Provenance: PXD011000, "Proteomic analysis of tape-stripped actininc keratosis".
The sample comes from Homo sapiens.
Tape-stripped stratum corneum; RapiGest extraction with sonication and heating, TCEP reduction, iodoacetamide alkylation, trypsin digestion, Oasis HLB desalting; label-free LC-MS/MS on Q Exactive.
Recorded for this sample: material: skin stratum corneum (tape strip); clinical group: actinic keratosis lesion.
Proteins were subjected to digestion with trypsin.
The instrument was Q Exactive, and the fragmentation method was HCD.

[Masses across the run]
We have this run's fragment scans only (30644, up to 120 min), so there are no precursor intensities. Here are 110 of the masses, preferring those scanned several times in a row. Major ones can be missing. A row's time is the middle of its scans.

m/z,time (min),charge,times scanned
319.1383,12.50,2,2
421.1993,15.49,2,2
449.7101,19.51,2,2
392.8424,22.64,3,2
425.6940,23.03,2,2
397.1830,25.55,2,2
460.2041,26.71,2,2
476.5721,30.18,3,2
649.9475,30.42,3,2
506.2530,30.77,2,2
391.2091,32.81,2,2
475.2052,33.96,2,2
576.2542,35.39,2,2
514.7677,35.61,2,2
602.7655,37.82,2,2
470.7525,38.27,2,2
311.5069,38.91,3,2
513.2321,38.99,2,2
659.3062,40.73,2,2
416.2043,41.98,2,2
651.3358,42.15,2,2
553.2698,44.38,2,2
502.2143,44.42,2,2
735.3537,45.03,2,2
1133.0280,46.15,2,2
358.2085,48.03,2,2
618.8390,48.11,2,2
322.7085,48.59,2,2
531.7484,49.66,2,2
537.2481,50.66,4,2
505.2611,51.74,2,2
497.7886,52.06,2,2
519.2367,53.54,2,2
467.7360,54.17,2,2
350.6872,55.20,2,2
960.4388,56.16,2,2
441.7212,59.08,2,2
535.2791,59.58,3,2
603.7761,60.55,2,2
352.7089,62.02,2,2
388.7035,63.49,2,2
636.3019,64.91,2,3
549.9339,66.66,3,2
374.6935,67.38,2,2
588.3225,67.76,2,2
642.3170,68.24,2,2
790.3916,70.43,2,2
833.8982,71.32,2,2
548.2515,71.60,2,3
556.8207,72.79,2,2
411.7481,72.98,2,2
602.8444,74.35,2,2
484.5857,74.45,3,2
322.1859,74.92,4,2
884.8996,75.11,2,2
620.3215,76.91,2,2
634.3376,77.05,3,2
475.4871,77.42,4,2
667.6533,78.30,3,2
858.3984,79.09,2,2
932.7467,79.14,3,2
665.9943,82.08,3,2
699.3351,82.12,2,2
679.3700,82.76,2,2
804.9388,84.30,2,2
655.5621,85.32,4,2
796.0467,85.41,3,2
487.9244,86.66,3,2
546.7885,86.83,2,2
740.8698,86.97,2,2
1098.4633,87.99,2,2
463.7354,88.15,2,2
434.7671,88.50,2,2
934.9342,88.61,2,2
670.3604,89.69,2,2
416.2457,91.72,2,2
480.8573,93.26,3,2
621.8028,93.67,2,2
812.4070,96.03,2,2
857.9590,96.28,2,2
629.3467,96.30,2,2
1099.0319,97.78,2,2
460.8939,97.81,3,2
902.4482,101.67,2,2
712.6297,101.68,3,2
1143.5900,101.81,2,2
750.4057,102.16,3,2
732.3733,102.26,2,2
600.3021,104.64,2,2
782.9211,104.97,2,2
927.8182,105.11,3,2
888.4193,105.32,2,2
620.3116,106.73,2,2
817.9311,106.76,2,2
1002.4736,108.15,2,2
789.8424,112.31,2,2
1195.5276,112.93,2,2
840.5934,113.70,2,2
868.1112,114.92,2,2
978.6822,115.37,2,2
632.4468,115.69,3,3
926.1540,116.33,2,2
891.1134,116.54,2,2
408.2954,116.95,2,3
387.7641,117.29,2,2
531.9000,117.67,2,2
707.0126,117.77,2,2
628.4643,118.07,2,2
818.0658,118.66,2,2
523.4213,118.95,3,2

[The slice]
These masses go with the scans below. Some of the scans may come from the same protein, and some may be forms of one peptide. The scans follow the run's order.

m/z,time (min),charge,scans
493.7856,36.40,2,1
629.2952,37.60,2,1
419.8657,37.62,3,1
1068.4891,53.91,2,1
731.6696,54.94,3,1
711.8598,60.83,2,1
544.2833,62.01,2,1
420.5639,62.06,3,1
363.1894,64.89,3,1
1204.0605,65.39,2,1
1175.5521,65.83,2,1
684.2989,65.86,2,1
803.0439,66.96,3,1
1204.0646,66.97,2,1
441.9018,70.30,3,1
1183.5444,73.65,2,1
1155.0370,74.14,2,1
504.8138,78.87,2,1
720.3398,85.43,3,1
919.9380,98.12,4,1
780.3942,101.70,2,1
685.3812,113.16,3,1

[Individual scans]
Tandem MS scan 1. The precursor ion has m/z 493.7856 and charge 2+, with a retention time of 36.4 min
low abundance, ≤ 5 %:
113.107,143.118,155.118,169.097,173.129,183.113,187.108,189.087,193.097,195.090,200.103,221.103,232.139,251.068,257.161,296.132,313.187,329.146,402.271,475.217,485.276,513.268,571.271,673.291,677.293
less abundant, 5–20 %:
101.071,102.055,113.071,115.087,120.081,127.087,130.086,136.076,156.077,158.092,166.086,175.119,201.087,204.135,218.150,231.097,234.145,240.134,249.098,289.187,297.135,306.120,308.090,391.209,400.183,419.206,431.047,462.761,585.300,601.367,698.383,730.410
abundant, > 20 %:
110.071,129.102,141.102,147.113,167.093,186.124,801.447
Top candidate: QEAKQLAAK (prob. 70%); QKDLAAAAAK (prob. 15%); other (prob. 15%)
Different peptides fit this precursor.
Source protein: Interferon-induced, double-stranded RNA-activated protein kinase (EIF2AK2, P19525), if the peptide is right
Fragment assignments (best match): y1-H2O = 129.102, y1 = 147.113, y1-NH3 = 130.086, y2 = 218.150, a1 = 101.071, y3 = 289.187, imm E = 102.055, b5 = 585.300, b6 = 698.383, b3 = 329.146, precursor-NH3 2+ = 485.276, y4 = 402.271

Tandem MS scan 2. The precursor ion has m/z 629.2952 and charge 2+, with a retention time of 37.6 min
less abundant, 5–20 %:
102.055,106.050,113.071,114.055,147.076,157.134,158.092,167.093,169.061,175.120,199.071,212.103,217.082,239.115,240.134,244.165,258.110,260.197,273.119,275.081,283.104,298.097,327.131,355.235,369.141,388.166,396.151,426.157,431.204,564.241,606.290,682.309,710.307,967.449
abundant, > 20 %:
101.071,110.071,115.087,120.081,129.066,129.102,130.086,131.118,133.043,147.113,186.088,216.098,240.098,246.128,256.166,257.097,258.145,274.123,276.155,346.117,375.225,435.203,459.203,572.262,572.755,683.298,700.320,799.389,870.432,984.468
Top candidate: LC[Carbamidomethyl]NAVQHC[Carbamidomethyl]QK (prob. 99%)
Source protein: Proactivator polypeptide-like 1 (PSAPL1, Q6NUJ1)
Fragment assignments: b2 = 274.123, imm H = 110.071, y8 = 984.468, y1-H2O = 129.102, y4 = 572.262, y1 = 147.113, y6 = 799.389, y3 = 435.203, y5 = 700.320, imm Q = 101.071, b4 = 459.203, int C[Carbamidomethyl]NA = 346.117, a2 = 246.128, y9 2+ = 572.755, imm C(cam) = 133.043, y1-NH3 = 130.086, y5-NH3 = 683.298, y2-NH3 = 258.145, y7 = 870.432, b3 = 388.166, int QHC[Carbamidomethyl] = 426.157, y9-NH3 2+ = 564.241, y8-NH3 = 967.449

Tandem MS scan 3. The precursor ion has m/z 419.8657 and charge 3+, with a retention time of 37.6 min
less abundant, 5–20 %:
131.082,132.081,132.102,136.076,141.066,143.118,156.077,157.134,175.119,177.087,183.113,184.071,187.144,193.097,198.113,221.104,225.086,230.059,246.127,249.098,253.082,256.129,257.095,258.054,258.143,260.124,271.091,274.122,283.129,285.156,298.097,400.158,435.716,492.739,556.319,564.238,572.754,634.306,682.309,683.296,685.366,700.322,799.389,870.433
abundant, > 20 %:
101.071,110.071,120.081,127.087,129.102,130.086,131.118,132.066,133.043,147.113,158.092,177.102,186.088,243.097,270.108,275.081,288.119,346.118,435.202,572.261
Same neutral mass as scan 2, at another charge and at about the same time. Shared peaks include that scan's b2, y1, y3, y4, y5, y6, y7 and y9 2+.
Top candidate: LC[Carbamidomethyl]NAVQHC[Carbamidomethyl]QK (prob. 99%)
Source protein: Proactivator polypeptide-like 1 (PSAPL1, Q6NUJ1)
Fragment assignments: imm H = 110.071, y1-H2O = 129.102, imm C(cam) = 133.043, int C[Carbamidomethyl]NA = 346.118, y4 = 572.261, imm Q = 101.071, y1 = 147.113, y3 = 435.202, y1-NH3 = 130.086, y5 = 700.322, y6 = 799.389, b2 = 274.122, y5-NH3 = 683.296, y9 2+ = 572.754, int NAV = 285.156, y7 = 870.433, a2 = 246.127, y8 2+ = 492.739, y9-NH3 2+ = 564.238, y2-NH3 = 258.143, y7 2+ = 435.716

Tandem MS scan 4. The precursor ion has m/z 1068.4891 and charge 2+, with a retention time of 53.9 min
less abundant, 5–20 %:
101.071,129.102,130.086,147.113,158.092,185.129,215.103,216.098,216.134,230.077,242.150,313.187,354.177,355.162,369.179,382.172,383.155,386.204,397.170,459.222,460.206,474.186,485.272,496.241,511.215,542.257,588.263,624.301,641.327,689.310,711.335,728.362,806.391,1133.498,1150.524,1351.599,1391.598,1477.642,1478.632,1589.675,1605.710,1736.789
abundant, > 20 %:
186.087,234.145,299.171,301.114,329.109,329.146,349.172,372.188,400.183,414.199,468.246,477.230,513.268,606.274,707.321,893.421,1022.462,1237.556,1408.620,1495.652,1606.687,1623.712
Top candidate: VDNALQSGNSQESVTEQDSK (prob. 99%)
Source protein: Immunoglobulin kappa light chain (P0DOX7) (or a close relative)
Fragment assignments: y6 = 707.321, b4 = 400.183, y14 = 1495.652, int DNA = 301.114, b3 = 329.146, y2 = 234.145, y8 = 893.421, y13 = 1408.620, y4 = 477.230, int DNAL = 414.199, y5 = 606.274, b5 = 513.268, y3 = 349.172, y15-NH3 = 1606.687, y15 = 1623.712, a4 = 372.188, y9 = 1022.462, y11 = 1237.556, int NAL = 299.171, int NA = 186.087, a5 = 485.272, int DN = 230.077, y7 = 806.391, b6 = 641.327, b2 = 215.103, b5-NH3 = 496.241, y4-NH3 = 460.206, y12 = 1351.599, b6-NH3 = 624.301, int NA-CO = 158.092, y1 = 147.113, y14-NH3 = 1478.632, y10 = 1150.524, int LQ = 242.150, y1-H2O = 129.102, y16 = 1736.789, y4-H2O = 459.222, b4-H2O = 382.172, y14-H2O = 1477.642, y5-H2O = 588.263, int TEQD = 474.186, y1-NH3 = 130.086, int AL = 185.129, y13-NH3 = 1391.598, imm Q = 101.071, y15-H2O = 1605.710, b7 = 728.362, y10-NH3 = 1133.498, b4-NH3 = 383.155, int QS = 216.098, b7-NH3 = 711.335, int ALQ = 313.187, y6-H2O = 689.310, int LQSG = 386.204, y2-H2O = 216.134

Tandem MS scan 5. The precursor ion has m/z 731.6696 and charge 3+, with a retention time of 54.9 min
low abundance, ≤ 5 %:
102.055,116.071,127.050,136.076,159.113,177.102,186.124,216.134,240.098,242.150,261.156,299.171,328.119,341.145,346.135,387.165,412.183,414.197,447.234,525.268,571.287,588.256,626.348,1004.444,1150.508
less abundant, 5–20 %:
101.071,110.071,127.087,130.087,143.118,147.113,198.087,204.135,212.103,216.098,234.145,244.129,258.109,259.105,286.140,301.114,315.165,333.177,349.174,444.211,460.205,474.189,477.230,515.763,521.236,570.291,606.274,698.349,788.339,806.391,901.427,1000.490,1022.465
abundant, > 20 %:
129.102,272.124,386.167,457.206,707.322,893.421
Against scan 4, this peptide measures about 57.02 Da heavier. The peaks in common include scan 4's y2, y3, y4, y5, y6, y7, y8 and y9. Moved by the same mass: scan 4's b2 to 272.124, b3 to 386.167, b4 to 457.206, b5 to 570.291, b6 to 698.349.
Top candidate: [Carbamidomethyl]-VDNALQSGNSQESVTEQDSK (prob. 75%); other (prob. 25%)
Source protein: Immunoglobulin kappa light chain (P0DOX7) (or a close relative), if the peptide is right
Fragment assignments: a1 = 129.102, b4 = 457.206, y6 = 707.322, y8 = 893.421, b2 = 272.124, b3 = 386.167, y2 = 234.145, imm Q = 101.071, y9 = 1022.465, b5 = 570.291, y1 = 147.113, y4 = 477.230, y5 = 606.274, int DNA = 301.114, a2 = 244.129, int QS = 216.098, y7 = 806.391, y3 = 349.174, int SGN = 259.105, int QE = 258.109, b6 = 698.349, y1-NH3 = 130.087, y4-NH3 = 460.205, int QESV = 444.211, int QS-H2O = 198.087, int LQ = 242.150, int QSGN = 387.165, int QE-H2O = 240.098, int DNAL = 414.197, int SGNS = 346.135, imm E = 102.055, y2-H2O = 216.134, int NAL = 299.171

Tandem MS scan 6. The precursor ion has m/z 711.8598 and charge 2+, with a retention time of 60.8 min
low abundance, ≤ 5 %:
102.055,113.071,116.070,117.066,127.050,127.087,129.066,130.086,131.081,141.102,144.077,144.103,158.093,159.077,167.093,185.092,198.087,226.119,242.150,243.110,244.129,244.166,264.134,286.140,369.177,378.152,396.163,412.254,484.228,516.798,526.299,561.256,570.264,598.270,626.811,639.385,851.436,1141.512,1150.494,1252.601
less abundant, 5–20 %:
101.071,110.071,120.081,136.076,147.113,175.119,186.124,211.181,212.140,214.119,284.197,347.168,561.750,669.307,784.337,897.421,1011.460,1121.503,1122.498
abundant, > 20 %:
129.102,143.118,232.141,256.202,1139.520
Top candidate: [Carbamidomethyl]-LIQNLDANHDGR (prob. 80%); other (prob. 20%)
Source protein: Protein S100-A16 (S100A16, Q96FQ6), if the peptide is right
Fragment assignments: a1 = 143.118, a2 = 256.202, y10 = 1139.520, y2 = 232.141, imm H = 110.071, y6 = 669.307, b2 = 284.197, y9 = 1011.460, y10-NH3 = 1122.498, y7 = 784.337, imm Q = 101.071, y1 = 175.119, y8 = 897.421, y10-NH3 2+ = 561.750, y10-H2O = 1121.503, y3 = 347.168, b3 = 412.254, y11 = 1252.601, int QN = 243.110, y4 = 484.228, y5 = 598.270, b4 = 526.299, int IQ = 242.150, y1-NH3 = 158.093, y10 2+ = 570.264, y10-H2O 2+ = 561.256, y11 2+ = 626.811, b5 = 639.385

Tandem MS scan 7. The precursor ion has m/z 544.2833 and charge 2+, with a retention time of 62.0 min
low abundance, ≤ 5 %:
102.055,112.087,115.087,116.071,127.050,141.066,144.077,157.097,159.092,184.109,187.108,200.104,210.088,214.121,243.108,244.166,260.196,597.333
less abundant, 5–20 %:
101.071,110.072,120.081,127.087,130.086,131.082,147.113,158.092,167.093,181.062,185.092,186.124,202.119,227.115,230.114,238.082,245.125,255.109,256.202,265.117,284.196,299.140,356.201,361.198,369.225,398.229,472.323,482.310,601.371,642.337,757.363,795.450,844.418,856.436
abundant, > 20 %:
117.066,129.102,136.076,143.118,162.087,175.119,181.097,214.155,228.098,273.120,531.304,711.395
Top candidate: YEH[Carbamidomethyl]ELALR (prob. 40%); other (prob. 60%)
Source protein: Keratin, type I cytoskeletal 16 (KRT16, P08779) (or a close relative), if the peptide is right
Fragment assignments: imm Y = 136.076, y1 = 175.119, y6 2+ = 398.229, y5 = 601.371, y1-NH3 = 158.092, imm H = 110.072, y4 = 472.323, a2 = 265.117, y6 = 795.450, imm E = 102.055, imm R-NH3 = 112.087

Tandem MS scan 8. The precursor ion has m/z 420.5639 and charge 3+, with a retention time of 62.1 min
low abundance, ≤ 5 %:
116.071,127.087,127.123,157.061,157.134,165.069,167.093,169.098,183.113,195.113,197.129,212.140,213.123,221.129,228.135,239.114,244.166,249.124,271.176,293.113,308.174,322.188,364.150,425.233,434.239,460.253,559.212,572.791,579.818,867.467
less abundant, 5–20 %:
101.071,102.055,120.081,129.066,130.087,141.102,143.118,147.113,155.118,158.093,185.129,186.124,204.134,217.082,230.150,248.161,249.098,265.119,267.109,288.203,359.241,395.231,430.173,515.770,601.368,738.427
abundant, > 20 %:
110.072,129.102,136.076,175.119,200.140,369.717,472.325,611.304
Top candidate: TKYEHELALR (prob. 99%)
Source protein: Keratin, type I cytoskeletal 16 (KRT16, P08779) (or a close relative)
Fragment assignments: imm H = 110.072, imm Y = 136.076, y4 = 472.325, y1 = 175.119, y6 2+ = 369.717, y5 = 601.368, y3 = 359.241, imm E = 102.055, y6 = 738.427, y8 2+ = 515.770, b2 = 230.150, y1-NH3 = 158.093, y2 = 288.203, int YEH = 430.173, b2-H2O = 212.140, y7 = 867.467, y7-H2O 2+ = 425.233, y2-NH3 = 271.176, y9 2+ = 579.818, b2-NH3 = 213.123, int YEHE = 559.212, y7 2+ = 434.239

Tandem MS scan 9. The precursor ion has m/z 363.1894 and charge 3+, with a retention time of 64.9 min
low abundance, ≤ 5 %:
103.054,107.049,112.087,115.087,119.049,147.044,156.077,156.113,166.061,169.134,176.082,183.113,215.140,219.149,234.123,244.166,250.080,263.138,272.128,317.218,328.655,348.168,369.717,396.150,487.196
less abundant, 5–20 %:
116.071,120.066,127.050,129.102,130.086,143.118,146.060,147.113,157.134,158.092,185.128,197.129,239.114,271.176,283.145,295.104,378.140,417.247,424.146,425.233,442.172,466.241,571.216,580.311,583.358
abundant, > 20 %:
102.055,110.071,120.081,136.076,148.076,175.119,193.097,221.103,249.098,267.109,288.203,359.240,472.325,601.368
Relative to scan 8, the neutral mass is about 172.12 Da lighter. Shared peaks include that scan's y1, y2, y3, y4, y5 and y6 2+.
Top candidate: [Carbamidomethyl]-YEHELALR (prob. 60%); YE[Carbamidomethyl]HELALR (prob. 10%); other (prob. 30%)
The site of the modification is ambiguous.
Source protein: Keratin, type I cytoskeletal 16 (KRT16, P08779) (or a close relative), if the peptide is right
Fragment assignments (best match): a1 = 193.097, imm H = 110.071, y1 = 175.119, y3 = 359.240, imm Y = 136.076, int EH-H2O = 249.098, y4 = 472.325, y5 = 601.368, int EH = 267.109, y2 = 288.203, imm E = 102.055, y1-NH3 = 158.092, int LA-CO = 157.134, y2-NH3 = 271.176, int EHE-H2O = 378.140, int EH-CO = 239.114, int LA = 185.128, y5-H2O = 583.358, y7-H2O 2+ = 425.233, y6 2+ = 369.717, int EHE = 396.150, b3 = 487.196, imm R-NH3 = 112.087

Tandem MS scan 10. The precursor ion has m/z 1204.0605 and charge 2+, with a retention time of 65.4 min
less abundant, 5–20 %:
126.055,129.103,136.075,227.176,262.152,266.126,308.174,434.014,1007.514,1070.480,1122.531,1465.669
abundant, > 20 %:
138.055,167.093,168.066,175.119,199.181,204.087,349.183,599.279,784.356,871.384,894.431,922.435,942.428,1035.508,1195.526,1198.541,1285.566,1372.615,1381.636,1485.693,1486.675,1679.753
Top candidate: LLEGEDAH[Carbamidomethyl]LSSQQASGQSYSSR (prob. 80%); other (prob. 20%)
Source protein: Keratin, type I cytoskeletal 16 (KRT16, P08779) (or a close relative), if the peptide is right
Fragment assignments: y13 = 1372.615, y14 = 1485.693, b8 = 922.435, b9 = 1035.508, y1 = 175.119, a8 = 894.431, y8 = 871.384, y5 = 599.279, precursor-NH3 2+ = 1195.526, y12 = 1285.566, y3 = 349.183, y15 = 1679.753, y7 = 784.356, a2 = 199.181, y11 = 1198.541, y9 = 942.428, y10 = 1070.480, a9 = 1007.514, y2 = 262.152, b2 = 227.176, b13 = 1465.669, b10 = 1122.531, int H[Carbamidomethyl]L = 308.174, int AH[Carbamidomethyl] = 266.126, imm Y = 136.075

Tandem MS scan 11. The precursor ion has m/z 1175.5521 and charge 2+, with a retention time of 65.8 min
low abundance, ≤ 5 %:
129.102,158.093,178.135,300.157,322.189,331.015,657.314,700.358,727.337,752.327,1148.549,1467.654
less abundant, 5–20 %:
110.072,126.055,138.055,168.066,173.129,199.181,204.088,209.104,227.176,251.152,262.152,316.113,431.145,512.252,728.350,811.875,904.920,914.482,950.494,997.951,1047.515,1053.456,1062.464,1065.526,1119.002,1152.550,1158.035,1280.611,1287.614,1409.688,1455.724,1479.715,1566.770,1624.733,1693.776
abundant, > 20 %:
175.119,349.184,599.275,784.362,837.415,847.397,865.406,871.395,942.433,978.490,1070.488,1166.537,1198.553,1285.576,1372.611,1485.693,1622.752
Top candidate: LLEGEDAHLSSQQASGQSYSSR (prob. 99%)
Source protein: Keratin, type I cytoskeletal 16 (KRT16, P08779) (or a close relative)
Fragment assignments: y13 = 1372.611, y14 = 1485.693, b9 = 978.490, b8 = 865.406, y8 = 871.395, y12 = 1285.576, y9 = 942.433, a8 = 837.415, y3 = 349.184, y15 = 1622.752, y5 = 599.275, y10 = 1070.488, y7 = 784.362, precursor-H2O 2+ = 1166.537, y16 2+ = 847.397, y11 = 1198.553, y1 = 175.119, b2 = 227.176, imm H = 110.072, b10 = 1065.526, y2 = 262.152, a9 = 950.494, a2 = 199.181, y21 2+ = 1119.002, b7 = 728.350, y17 2+ = 904.920, y19 2+ = 997.951, y20 2+ = 1062.464, b14 = 1479.715, int EGED = 431.145, b11 = 1152.550, y4 = 512.252, int AH = 209.104, y16 = 1693.776, int EGE = 316.113, y10-NH3 = 1053.456, y15 2+ = 811.875, int HL = 251.152, b15 = 1566.770, b12 = 1280.611, b10-H2O = 1047.515, int LEG = 300.157, y6 = 727.337, b6 = 657.314, int AHL = 322.189, y1-NH3 = 158.093

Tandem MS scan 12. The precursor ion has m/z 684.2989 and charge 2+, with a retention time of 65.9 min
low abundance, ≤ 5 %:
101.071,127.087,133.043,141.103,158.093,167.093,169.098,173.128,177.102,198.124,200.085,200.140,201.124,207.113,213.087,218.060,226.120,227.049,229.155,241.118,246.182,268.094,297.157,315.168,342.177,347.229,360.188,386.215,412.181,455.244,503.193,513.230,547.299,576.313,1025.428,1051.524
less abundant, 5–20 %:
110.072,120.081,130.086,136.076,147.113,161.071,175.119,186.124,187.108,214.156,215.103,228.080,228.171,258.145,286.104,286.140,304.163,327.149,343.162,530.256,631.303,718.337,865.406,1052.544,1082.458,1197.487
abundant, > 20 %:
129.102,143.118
Top candidate: [Carbamidomethyl]-LDGC[Carbamidomethyl]FSTPEER (prob. 85%); other (prob. 15%)
Source protein: Alpha-N-acetylgalactosaminidase (NAGA, P17050)
Fragment assignments: a1 = 143.118, y9 = 1082.458, b2 = 286.140, y6 = 718.337, y7 = 865.406, y4 = 530.256, y10 = 1197.487, y1 = 175.119, imm F = 120.081, a2 = 258.145, b3 = 343.162, y2 = 304.163, y5 = 631.303, y8 = 1025.428, b4 = 503.193, imm C(cam) = 133.043, a3 = 315.168, int GC[Carbamidomethyl] = 218.060, y1-NH3 = 158.093

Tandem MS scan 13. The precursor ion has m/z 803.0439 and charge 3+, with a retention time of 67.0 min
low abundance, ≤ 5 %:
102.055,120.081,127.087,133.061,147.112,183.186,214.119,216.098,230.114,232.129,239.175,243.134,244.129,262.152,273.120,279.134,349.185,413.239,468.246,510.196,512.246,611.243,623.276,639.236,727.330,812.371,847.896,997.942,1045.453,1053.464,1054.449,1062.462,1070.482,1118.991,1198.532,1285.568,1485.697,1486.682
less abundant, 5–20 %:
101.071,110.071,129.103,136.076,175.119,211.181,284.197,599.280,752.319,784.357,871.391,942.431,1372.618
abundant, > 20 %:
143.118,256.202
Compared with scan 11, this peptide measures about 57.02 Da heavier. Recurring here: scan 11's y10, y11, y12, y13, y14, y19 2+, y20 2+ and y21 2+. Moved by the same mass: that scan's b2 to 284.197.
Top candidate: [Carbamidomethyl]-LLEGEDAHLSSQQASGQSYSSR (prob. 85%); other (prob. 15%)
Source protein: Keratin, type I cytoskeletal 16 (KRT16, P08779) (or a close relative)
Fragment assignments: a1 = 143.118, a2 = 256.202, b2 = 284.197, y8 = 871.391, y9 = 942.431, y13 = 1372.618, imm H = 110.071, y7 = 784.357, y1 = 175.119, y5 = 599.280, imm Q = 101.071, imm Y = 136.076, y20 2+ = 1062.462, y14 = 1485.697, b3 = 413.239, y3 = 349.185, y10-NH3 = 1053.464, y10 = 1070.482, y12 = 1285.568, y19 2+ = 997.942, y4 = 512.246, y21 2+ = 1118.991, y11 = 1198.532, y6 = 727.330, y2 = 262.152, int SQ = 216.098, imm E = 102.055, int LE = 243.134, int SGQ = 273.120, b15 2+ = 812.371

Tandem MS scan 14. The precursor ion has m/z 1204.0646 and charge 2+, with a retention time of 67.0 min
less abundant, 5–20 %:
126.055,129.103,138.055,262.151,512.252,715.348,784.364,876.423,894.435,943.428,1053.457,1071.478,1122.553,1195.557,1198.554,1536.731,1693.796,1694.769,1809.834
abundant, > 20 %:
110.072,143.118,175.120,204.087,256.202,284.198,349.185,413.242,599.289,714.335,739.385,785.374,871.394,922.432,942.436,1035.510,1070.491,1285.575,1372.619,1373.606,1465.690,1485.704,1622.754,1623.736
The same neutral mass as scan 13, at another charge and at about the same time. Recurring here: that scan's y7, y8, y9, y10, y11, y12, y13 and y14.
Top candidate: [Carbamidomethyl]-LLEGEDAHLSSQQASGQSYSSR (prob. 70%); other (prob. 30%)
Source protein: Keratin, type I cytoskeletal 16 (KRT16, P08779) (or a close relative), if the peptide is right
Fragment assignments: a2 = 256.202, a1 = 143.118, y13 = 1372.619, b8 = 922.432, b9 = 1035.510, y14 = 1485.704, y9 = 942.436, y15 = 1622.754, y5 = 599.289, b2 = 284.198, y8 = 871.394, y12 = 1285.575, y1 = 175.120, b7 = 785.374, b6 = 714.335, imm H = 110.072, y3 = 349.185, b3 = 413.242, y10 = 1070.491, b13 = 1465.690, y11 = 1198.554, y7 = 784.364, b10 = 1122.553, precursor-NH3 2+ = 1195.557, a8 = 894.435, y16 = 1693.796, y2 = 262.151, y4 = 512.252, b14 = 1536.731, y10-NH3 = 1053.457

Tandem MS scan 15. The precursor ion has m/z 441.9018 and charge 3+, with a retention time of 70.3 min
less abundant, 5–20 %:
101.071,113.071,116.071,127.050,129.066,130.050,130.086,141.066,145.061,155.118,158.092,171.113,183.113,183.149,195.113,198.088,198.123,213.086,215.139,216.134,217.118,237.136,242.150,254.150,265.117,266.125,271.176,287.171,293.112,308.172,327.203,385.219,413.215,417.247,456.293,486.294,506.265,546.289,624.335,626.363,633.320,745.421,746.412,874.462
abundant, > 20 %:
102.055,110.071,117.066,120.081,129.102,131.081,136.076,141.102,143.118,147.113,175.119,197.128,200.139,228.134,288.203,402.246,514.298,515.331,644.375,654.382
Top candidate: [Carbamidomethyl]-TKYETELNLR (prob. 75%); other (prob. 25%)
Source protein: Keratin, type I cytoskeletal 14 (KRT14, P02533) (or a close relative), if the peptide is right
Fragment assignments: y3 = 402.246, y4 = 515.331, y1 = 175.119, imm Y = 136.076, y2 = 288.203, imm E = 102.055, a1 = 131.081, y5 = 644.375, y1-NH3 = 158.092, y3-NH3 = 385.219, y2-NH3 = 271.176, y7 = 874.462, b2 = 287.171, y5-H2O = 626.363, y6 = 745.421

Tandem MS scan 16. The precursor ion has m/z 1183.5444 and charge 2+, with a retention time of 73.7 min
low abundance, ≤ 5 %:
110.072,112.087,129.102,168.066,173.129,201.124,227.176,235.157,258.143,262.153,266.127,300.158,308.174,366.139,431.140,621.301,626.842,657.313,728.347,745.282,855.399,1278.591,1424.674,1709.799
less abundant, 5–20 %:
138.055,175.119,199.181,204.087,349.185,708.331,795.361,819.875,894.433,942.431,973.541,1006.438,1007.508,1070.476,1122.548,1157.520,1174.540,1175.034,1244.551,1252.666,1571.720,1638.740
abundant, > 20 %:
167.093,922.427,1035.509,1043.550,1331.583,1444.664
Top candidate: LLEGEDAH[Carbamidomethyl]LSSSQFSSGSQSSR (prob. 90%)
Source protein: Keratin, type I cytoskeletal 14 (KRT14, P02533) (or a close relative)
Fragment assignments: y13 = 1331.583, b8 = 922.427, y14 = 1444.664, b9 = 1035.509, precursor-NH3 2+ = 1175.034, y12 = 1244.551, a8 = 894.433, y9 = 942.431, y10 = 1070.476, y1 = 175.119, y8 = 795.361, b10 = 1122.548, y7 = 708.331, y15 = 1638.740, y3 = 349.185, y11 = 1157.520, b14 = 1571.720, precursor-H2O 2+ = 1174.540, a2 = 199.181, y15 2+ = 819.875, y16 = 1709.799, int H[Carbamidomethyl]L = 308.174, y2 = 262.153, b7 = 728.347, b6 = 657.313, y16 2+ = 855.399, y6 = 621.301, b12-H2O = 1278.591, b2 = 227.176, int LS = 201.124, int LEG = 300.158, b13 = 1424.674, int EGED = 431.140, int AH[Carbamidomethyl] = 266.127, int LS-CO = 173.129, imm H = 110.072, imm R-NH3 = 112.087

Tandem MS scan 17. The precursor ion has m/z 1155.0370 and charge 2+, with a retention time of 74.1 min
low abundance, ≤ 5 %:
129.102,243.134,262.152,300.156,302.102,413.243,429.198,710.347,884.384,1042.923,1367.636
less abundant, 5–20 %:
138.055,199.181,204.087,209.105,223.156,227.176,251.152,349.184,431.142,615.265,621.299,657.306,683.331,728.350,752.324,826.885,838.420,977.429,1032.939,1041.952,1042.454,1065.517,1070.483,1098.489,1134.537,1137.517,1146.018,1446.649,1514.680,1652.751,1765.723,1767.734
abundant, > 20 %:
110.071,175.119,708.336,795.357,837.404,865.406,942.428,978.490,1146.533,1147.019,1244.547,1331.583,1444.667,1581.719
Against scan 16, this peptide measures about 57.01 Da lighter. Shared peaks include that scan's y6, y7, y8, y9, y10, y12, y13 and y14. Shifted by that mass: scan 16's b8 to 865.406, b9 to 978.490, b10 to 1065.517, b13 to 1367.636, y15 to 1581.719.
Top candidate: LLEGEDAHLSSSQFSSGSQSSR (prob. 99%)
Source protein: Keratin, type I cytoskeletal 14 (KRT14, P02533) (or a close relative)
Fragment assignments: y13 = 1331.583, b8 = 865.406, y14 = 1444.667, b9 = 978.490, y15 = 1581.719, y8 = 795.357, precursor-NH3 2+ = 1146.533, y12 = 1244.547, y9 = 942.428, imm H = 110.071, y7 = 708.336, y1 = 175.119, a2 = 199.181, b2 = 227.176, precursor-H2O 2+ = 1146.018, y3 = 349.184, y19 2+ = 977.429, y6 = 621.299, y20 2+ isotope = 1042.454, b10 = 1065.517, y16 2+ = 826.885, y16 = 1652.751, y10 = 1070.483, int HL-CO = 223.156, y21 2+ = 1098.489, b7 = 728.350, b11-H2O = 1134.537, y20 2+ = 1041.952, y20-H2O 2+ = 1032.939, int HL = 251.152, int EGED = 431.142, b6 = 657.306, int AH = 209.105, y17 2+ = 884.384, int LEG = 300.156, b7-H2O = 710.347, y2 = 262.152, b13 = 1367.636, int LE = 243.134, int LEGE = 429.198, b4 = 413.243

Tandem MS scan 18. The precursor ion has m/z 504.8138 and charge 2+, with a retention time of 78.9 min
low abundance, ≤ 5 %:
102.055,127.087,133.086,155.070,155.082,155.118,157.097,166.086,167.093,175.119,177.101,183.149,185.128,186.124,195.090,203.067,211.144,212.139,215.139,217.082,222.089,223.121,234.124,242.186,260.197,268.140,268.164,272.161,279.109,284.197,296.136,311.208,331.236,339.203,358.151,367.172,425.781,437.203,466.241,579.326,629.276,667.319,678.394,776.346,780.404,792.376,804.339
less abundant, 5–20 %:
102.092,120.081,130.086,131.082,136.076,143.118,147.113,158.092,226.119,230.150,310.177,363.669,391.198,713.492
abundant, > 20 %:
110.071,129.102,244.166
Top candidate: [Carbamidomethyl]-THAVLVALK (prob. 70%); other (prob. 30%)
Source protein: Proteasome subunit alpha type-1 (PSMA1, P25786), if the peptide is right
Fragment assignments: y1-H2O = 129.102, imm H = 110.071, y1 = 147.113, y1-NH3 = 130.086, a1 = 131.082, y7 = 713.492, b2 = 296.136, b3 = 367.172, y2 = 260.197, b4 = 466.241, y2-H2O = 242.186, b5 = 579.326, int AVL = 284.197, y8 2+ = 425.781, y3 = 331.236, a2 = 268.140, b6 = 678.394

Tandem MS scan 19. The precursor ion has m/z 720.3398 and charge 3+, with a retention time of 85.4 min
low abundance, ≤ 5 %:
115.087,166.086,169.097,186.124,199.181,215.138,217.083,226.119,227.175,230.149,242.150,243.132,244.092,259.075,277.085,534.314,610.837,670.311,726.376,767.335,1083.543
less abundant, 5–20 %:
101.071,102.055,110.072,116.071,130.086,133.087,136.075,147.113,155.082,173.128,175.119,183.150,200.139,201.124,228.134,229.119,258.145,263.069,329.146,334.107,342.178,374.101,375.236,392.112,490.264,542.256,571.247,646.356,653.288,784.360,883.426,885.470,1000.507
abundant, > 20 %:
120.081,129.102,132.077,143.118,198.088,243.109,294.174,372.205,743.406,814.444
Top candidate: [Carbamidomethyl]-GQVGGDVNVEM[Oxidation]DAAPGVDLSR (prob. 75%); other (prob. 25%)
Source protein: Keratin, type I cytoskeletal 14 (KRT14, P02533) (or a close relative), if the peptide is right
Fragment assignments: y7 = 743.406, b2 = 243.109, y8 = 814.444, y7 2+ = 372.205, y1 = 175.119, b3 = 342.178, y3 = 375.236, int EM[Oxidation]D-H2O = 374.101, imm Q = 101.071, y6 = 646.356, y10 = 1000.507, int M[Oxidation]D = 263.069, y4 = 490.264, b9 = 883.426, int EM[Oxidation]D = 392.112, b8 = 784.360, int PG = 155.082, b6 = 571.247, int QV-CO = 200.139, imm E = 102.055, int LS = 201.124, int M[Oxidation]DA = 334.107, int DVN = 329.146, int LS-CO = 173.128, int VE = 229.119, int QV = 228.134, b7-NH3 = 653.288, b7 = 670.311, int APG = 226.119, y7-NH3 = 726.376, int EM[Oxidation] = 277.085, b8-NH3 = 767.335, y11-CH4SO = 1083.543, int EM[Oxidation]-H2O = 259.075, int AP = 169.097

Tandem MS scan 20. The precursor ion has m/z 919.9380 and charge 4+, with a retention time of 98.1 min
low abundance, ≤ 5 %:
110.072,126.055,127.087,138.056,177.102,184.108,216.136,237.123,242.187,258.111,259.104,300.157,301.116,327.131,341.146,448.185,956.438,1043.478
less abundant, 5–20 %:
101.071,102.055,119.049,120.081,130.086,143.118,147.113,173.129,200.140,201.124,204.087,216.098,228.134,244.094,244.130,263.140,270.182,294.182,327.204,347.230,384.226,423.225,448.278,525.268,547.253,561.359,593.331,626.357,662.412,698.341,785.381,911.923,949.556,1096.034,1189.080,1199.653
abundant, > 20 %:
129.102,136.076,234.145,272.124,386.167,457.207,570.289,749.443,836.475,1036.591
Top candidate: [Carbamidomethyl]-VDNALQSGNSQESVTEQDSKDSTYSLSSTLTLSK (prob. 75%); other (prob. 25%)
Source protein: Immunoglobulin kappa light chain (P0DOX7) (or a close relative), if the peptide is right
Fragment assignments: a1 = 129.102, b4 = 457.207, imm Y = 136.076, y8 = 836.475, b3 = 386.167, b5 = 570.289, y2 = 234.145, y10 = 1036.591, b2 = 272.124, y7 = 749.443, y4 = 448.278, y1 = 147.113, b6 = 698.341, int VT = 201.124, y9 = 949.556, int VT-CO = 173.129, y3 = 347.230, imm Q = 101.071, y6 = 662.412, y20 2+ = 1096.034, y1-NH3 = 130.086, y22 2+ = 1189.080, y11 = 1199.653, a2 = 244.130, int QS = 216.098, b7 = 785.381, int QD = 244.094, imm E = 102.055, y5 = 561.359, b9 = 956.438, int QE = 258.111, y2-H2O = 216.136, int SGN = 259.104, int DNA = 301.116, b10 = 1043.478

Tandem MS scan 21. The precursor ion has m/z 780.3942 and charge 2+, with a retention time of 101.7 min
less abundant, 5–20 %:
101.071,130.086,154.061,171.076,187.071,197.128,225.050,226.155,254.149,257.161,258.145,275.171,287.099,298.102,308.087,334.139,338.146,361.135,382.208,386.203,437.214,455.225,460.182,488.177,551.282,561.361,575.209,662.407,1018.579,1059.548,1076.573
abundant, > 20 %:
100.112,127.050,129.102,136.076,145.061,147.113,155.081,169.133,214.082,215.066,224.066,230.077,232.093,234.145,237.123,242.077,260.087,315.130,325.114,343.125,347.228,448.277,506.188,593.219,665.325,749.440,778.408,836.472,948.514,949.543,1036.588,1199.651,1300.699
Top candidate: [Carbamidomethyl]-DSTYSLSSTLTLSK (prob. 70%); other (prob. 30%)
Source protein: Immunoglobulin kappa light chain (P0DOX7) (or a close relative), if the peptide is right
Fragment assignments: y10 = 1036.588, b3-H2O = 343.125, y8 = 836.472, b2-H2O = 242.077, b2 = 260.087, y2 = 234.145, y11 = 1199.651, y4 = 448.277, a2 = 232.093, y7 = 749.440, imm Y = 136.076, b4-H2O = 506.188, a1 = 145.061, y12 = 1300.699, y3 = 347.228, y1 = 147.113, y1-H2O = 129.102, b5-H2O = 593.219, b3 = 361.135, y6 = 662.407, y1-NH3 = 130.086, y5 = 561.361, y10-H2O = 1018.579

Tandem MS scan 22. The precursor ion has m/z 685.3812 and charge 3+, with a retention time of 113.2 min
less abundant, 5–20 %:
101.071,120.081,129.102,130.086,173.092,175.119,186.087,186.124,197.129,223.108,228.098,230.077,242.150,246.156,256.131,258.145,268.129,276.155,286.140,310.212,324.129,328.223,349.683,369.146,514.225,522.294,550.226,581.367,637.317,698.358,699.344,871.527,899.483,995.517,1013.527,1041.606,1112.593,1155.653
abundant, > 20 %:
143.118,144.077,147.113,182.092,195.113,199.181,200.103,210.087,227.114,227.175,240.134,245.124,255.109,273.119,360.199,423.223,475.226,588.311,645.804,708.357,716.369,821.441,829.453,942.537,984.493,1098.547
Top candidate: ILTATVDNANVLLQIDNAR (prob. 99%)
Source protein: Keratin, type I cytoskeletal 14 (KRT14, P02533) (or a close relative)
Fragment assignments: y7 = 829.453, y6 = 716.369, a2 = 199.181, y5 = 588.311, b2 = 227.175, y8 = 942.537, y4 = 475.226, y3 = 360.199, y1 = 175.119, int LQ = 242.150, b11 = 1112.593, b10 = 1013.527, y6-NH3 = 699.344, y6-H2O 2+ = 349.683, b3 = 328.223, int DN = 230.077, imm Q = 101.071, b9 = 899.483, y9 = 1041.606, int NA = 186.087, y6-H2O = 698.358, b3-H2O = 310.212, y10 = 1155.653, b10-H2O = 995.517, y2 = 246.156, int TA = 173.092, b6-H2O = 581.367

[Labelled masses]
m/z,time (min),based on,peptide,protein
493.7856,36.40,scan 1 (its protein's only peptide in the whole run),QEAKQLAAK (uncertain),"EIF2AK2, if the peptide is right (rests on one peptide)"
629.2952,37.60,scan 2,LC[Carbamidomethyl]NAVQHC[Carbamidomethyl]QK,PSAPL1
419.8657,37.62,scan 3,LC[Carbamidomethyl]NAVQHC[Carbamidomethyl]QK,PSAPL1
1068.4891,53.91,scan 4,VDNALQSGNSQESVTEQDSK,Immunoglobulin kappa light chain (P0DOX7) (or a close relative)
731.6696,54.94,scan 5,[Carbamidomethyl]-VDNALQSGNSQESVTEQDSK (uncertain),"Immunoglobulin kappa light chain (P0DOX7) (or a close relative), if the peptide is right"
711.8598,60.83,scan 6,[Carbamidomethyl]-LIQNLDANHDGR (uncertain),"S100A16, if the peptide is right"
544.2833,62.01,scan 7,YEH[Carbamidomethyl]ELALR (only a guess),"KRT16 (or a close relative), if the peptide is right"
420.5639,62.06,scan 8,TKYEHELALR,KRT16 (or a close relative)
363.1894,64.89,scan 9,[Carbamidomethyl]-YEHELALR (uncertain),"KRT16 (or a close relative), if the peptide is right"
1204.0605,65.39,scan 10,LLEGEDAH[Carbamidomethyl]LSSQQASGQSYSSR (uncertain),"KRT16 (or a close relative), if the peptide is right"
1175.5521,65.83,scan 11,LLEGEDAHLSSQQASGQSYSSR,KRT16 (or a close relative)
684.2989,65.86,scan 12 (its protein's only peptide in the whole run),[Carbamidomethyl]-LDGC[Carbamidomethyl]FSTPEER,NAGA (rests on one peptide)
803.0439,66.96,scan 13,[Carbamidomethyl]-LLEGEDAHLSSQQASGQSYSSR,KRT16 (or a close relative)
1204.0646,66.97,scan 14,[Carbamidomethyl]-LLEGEDAHLSSQQASGQSYSSR (uncertain),"KRT16 (or a close relative), if the peptide is right"
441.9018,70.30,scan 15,[Carbamidomethyl]-TKYETELNLR (uncertain),"KRT14 (or a close relative), if the peptide is right"
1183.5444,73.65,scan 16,LLEGEDAH[Carbamidomethyl]LSSSQFSSGSQSSR,KRT14 (or a close relative)
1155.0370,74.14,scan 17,LLEGEDAHLSSSQFSSGSQSSR,KRT14 (or a close relative)
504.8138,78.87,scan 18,[Carbamidomethyl]-THAVLVALK (uncertain),"PSMA1, if the peptide is right"
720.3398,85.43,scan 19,[Carbamidomethyl]-GQVGGDVNVEM[Oxidation]DAAPGVDLSR (uncertain),"KRT14 (or a close relative), if the peptide is right"
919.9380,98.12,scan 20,[Carbamidomethyl]-VDNALQSGNSQESVTEQDSKDSTYSLSSTLTLSK (uncertain),"Immunoglobulin kappa light chain (P0DOX7) (or a close relative), if the peptide is right"
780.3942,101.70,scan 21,[Carbamidomethyl]-DSTYSLSSTLTLSK (uncertain),"Immunoglobulin kappa light chain (P0DOX7) (or a close relative), if the peptide is right"
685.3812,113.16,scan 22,ILTATVDNANVLLQIDNAR,KRT14 (or a close relative)

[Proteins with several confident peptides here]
- Scans 8, 11 and 13: 2 peptides of Keratin, type I cytoskeletal 16 (KRT16, P08779). These scans cover residues 204-213 and 420-441 of its 473 residues. Scans 7, 9, 10 and 14 may belong here too.
- Scans 16, 17 and 22: 2 peptides of Keratin, type I cytoskeletal 14 (KRT14, P02533). These scans cover residues 176-194 and 418-439 of its 472 residues. Scans 15 and 19 may belong here too.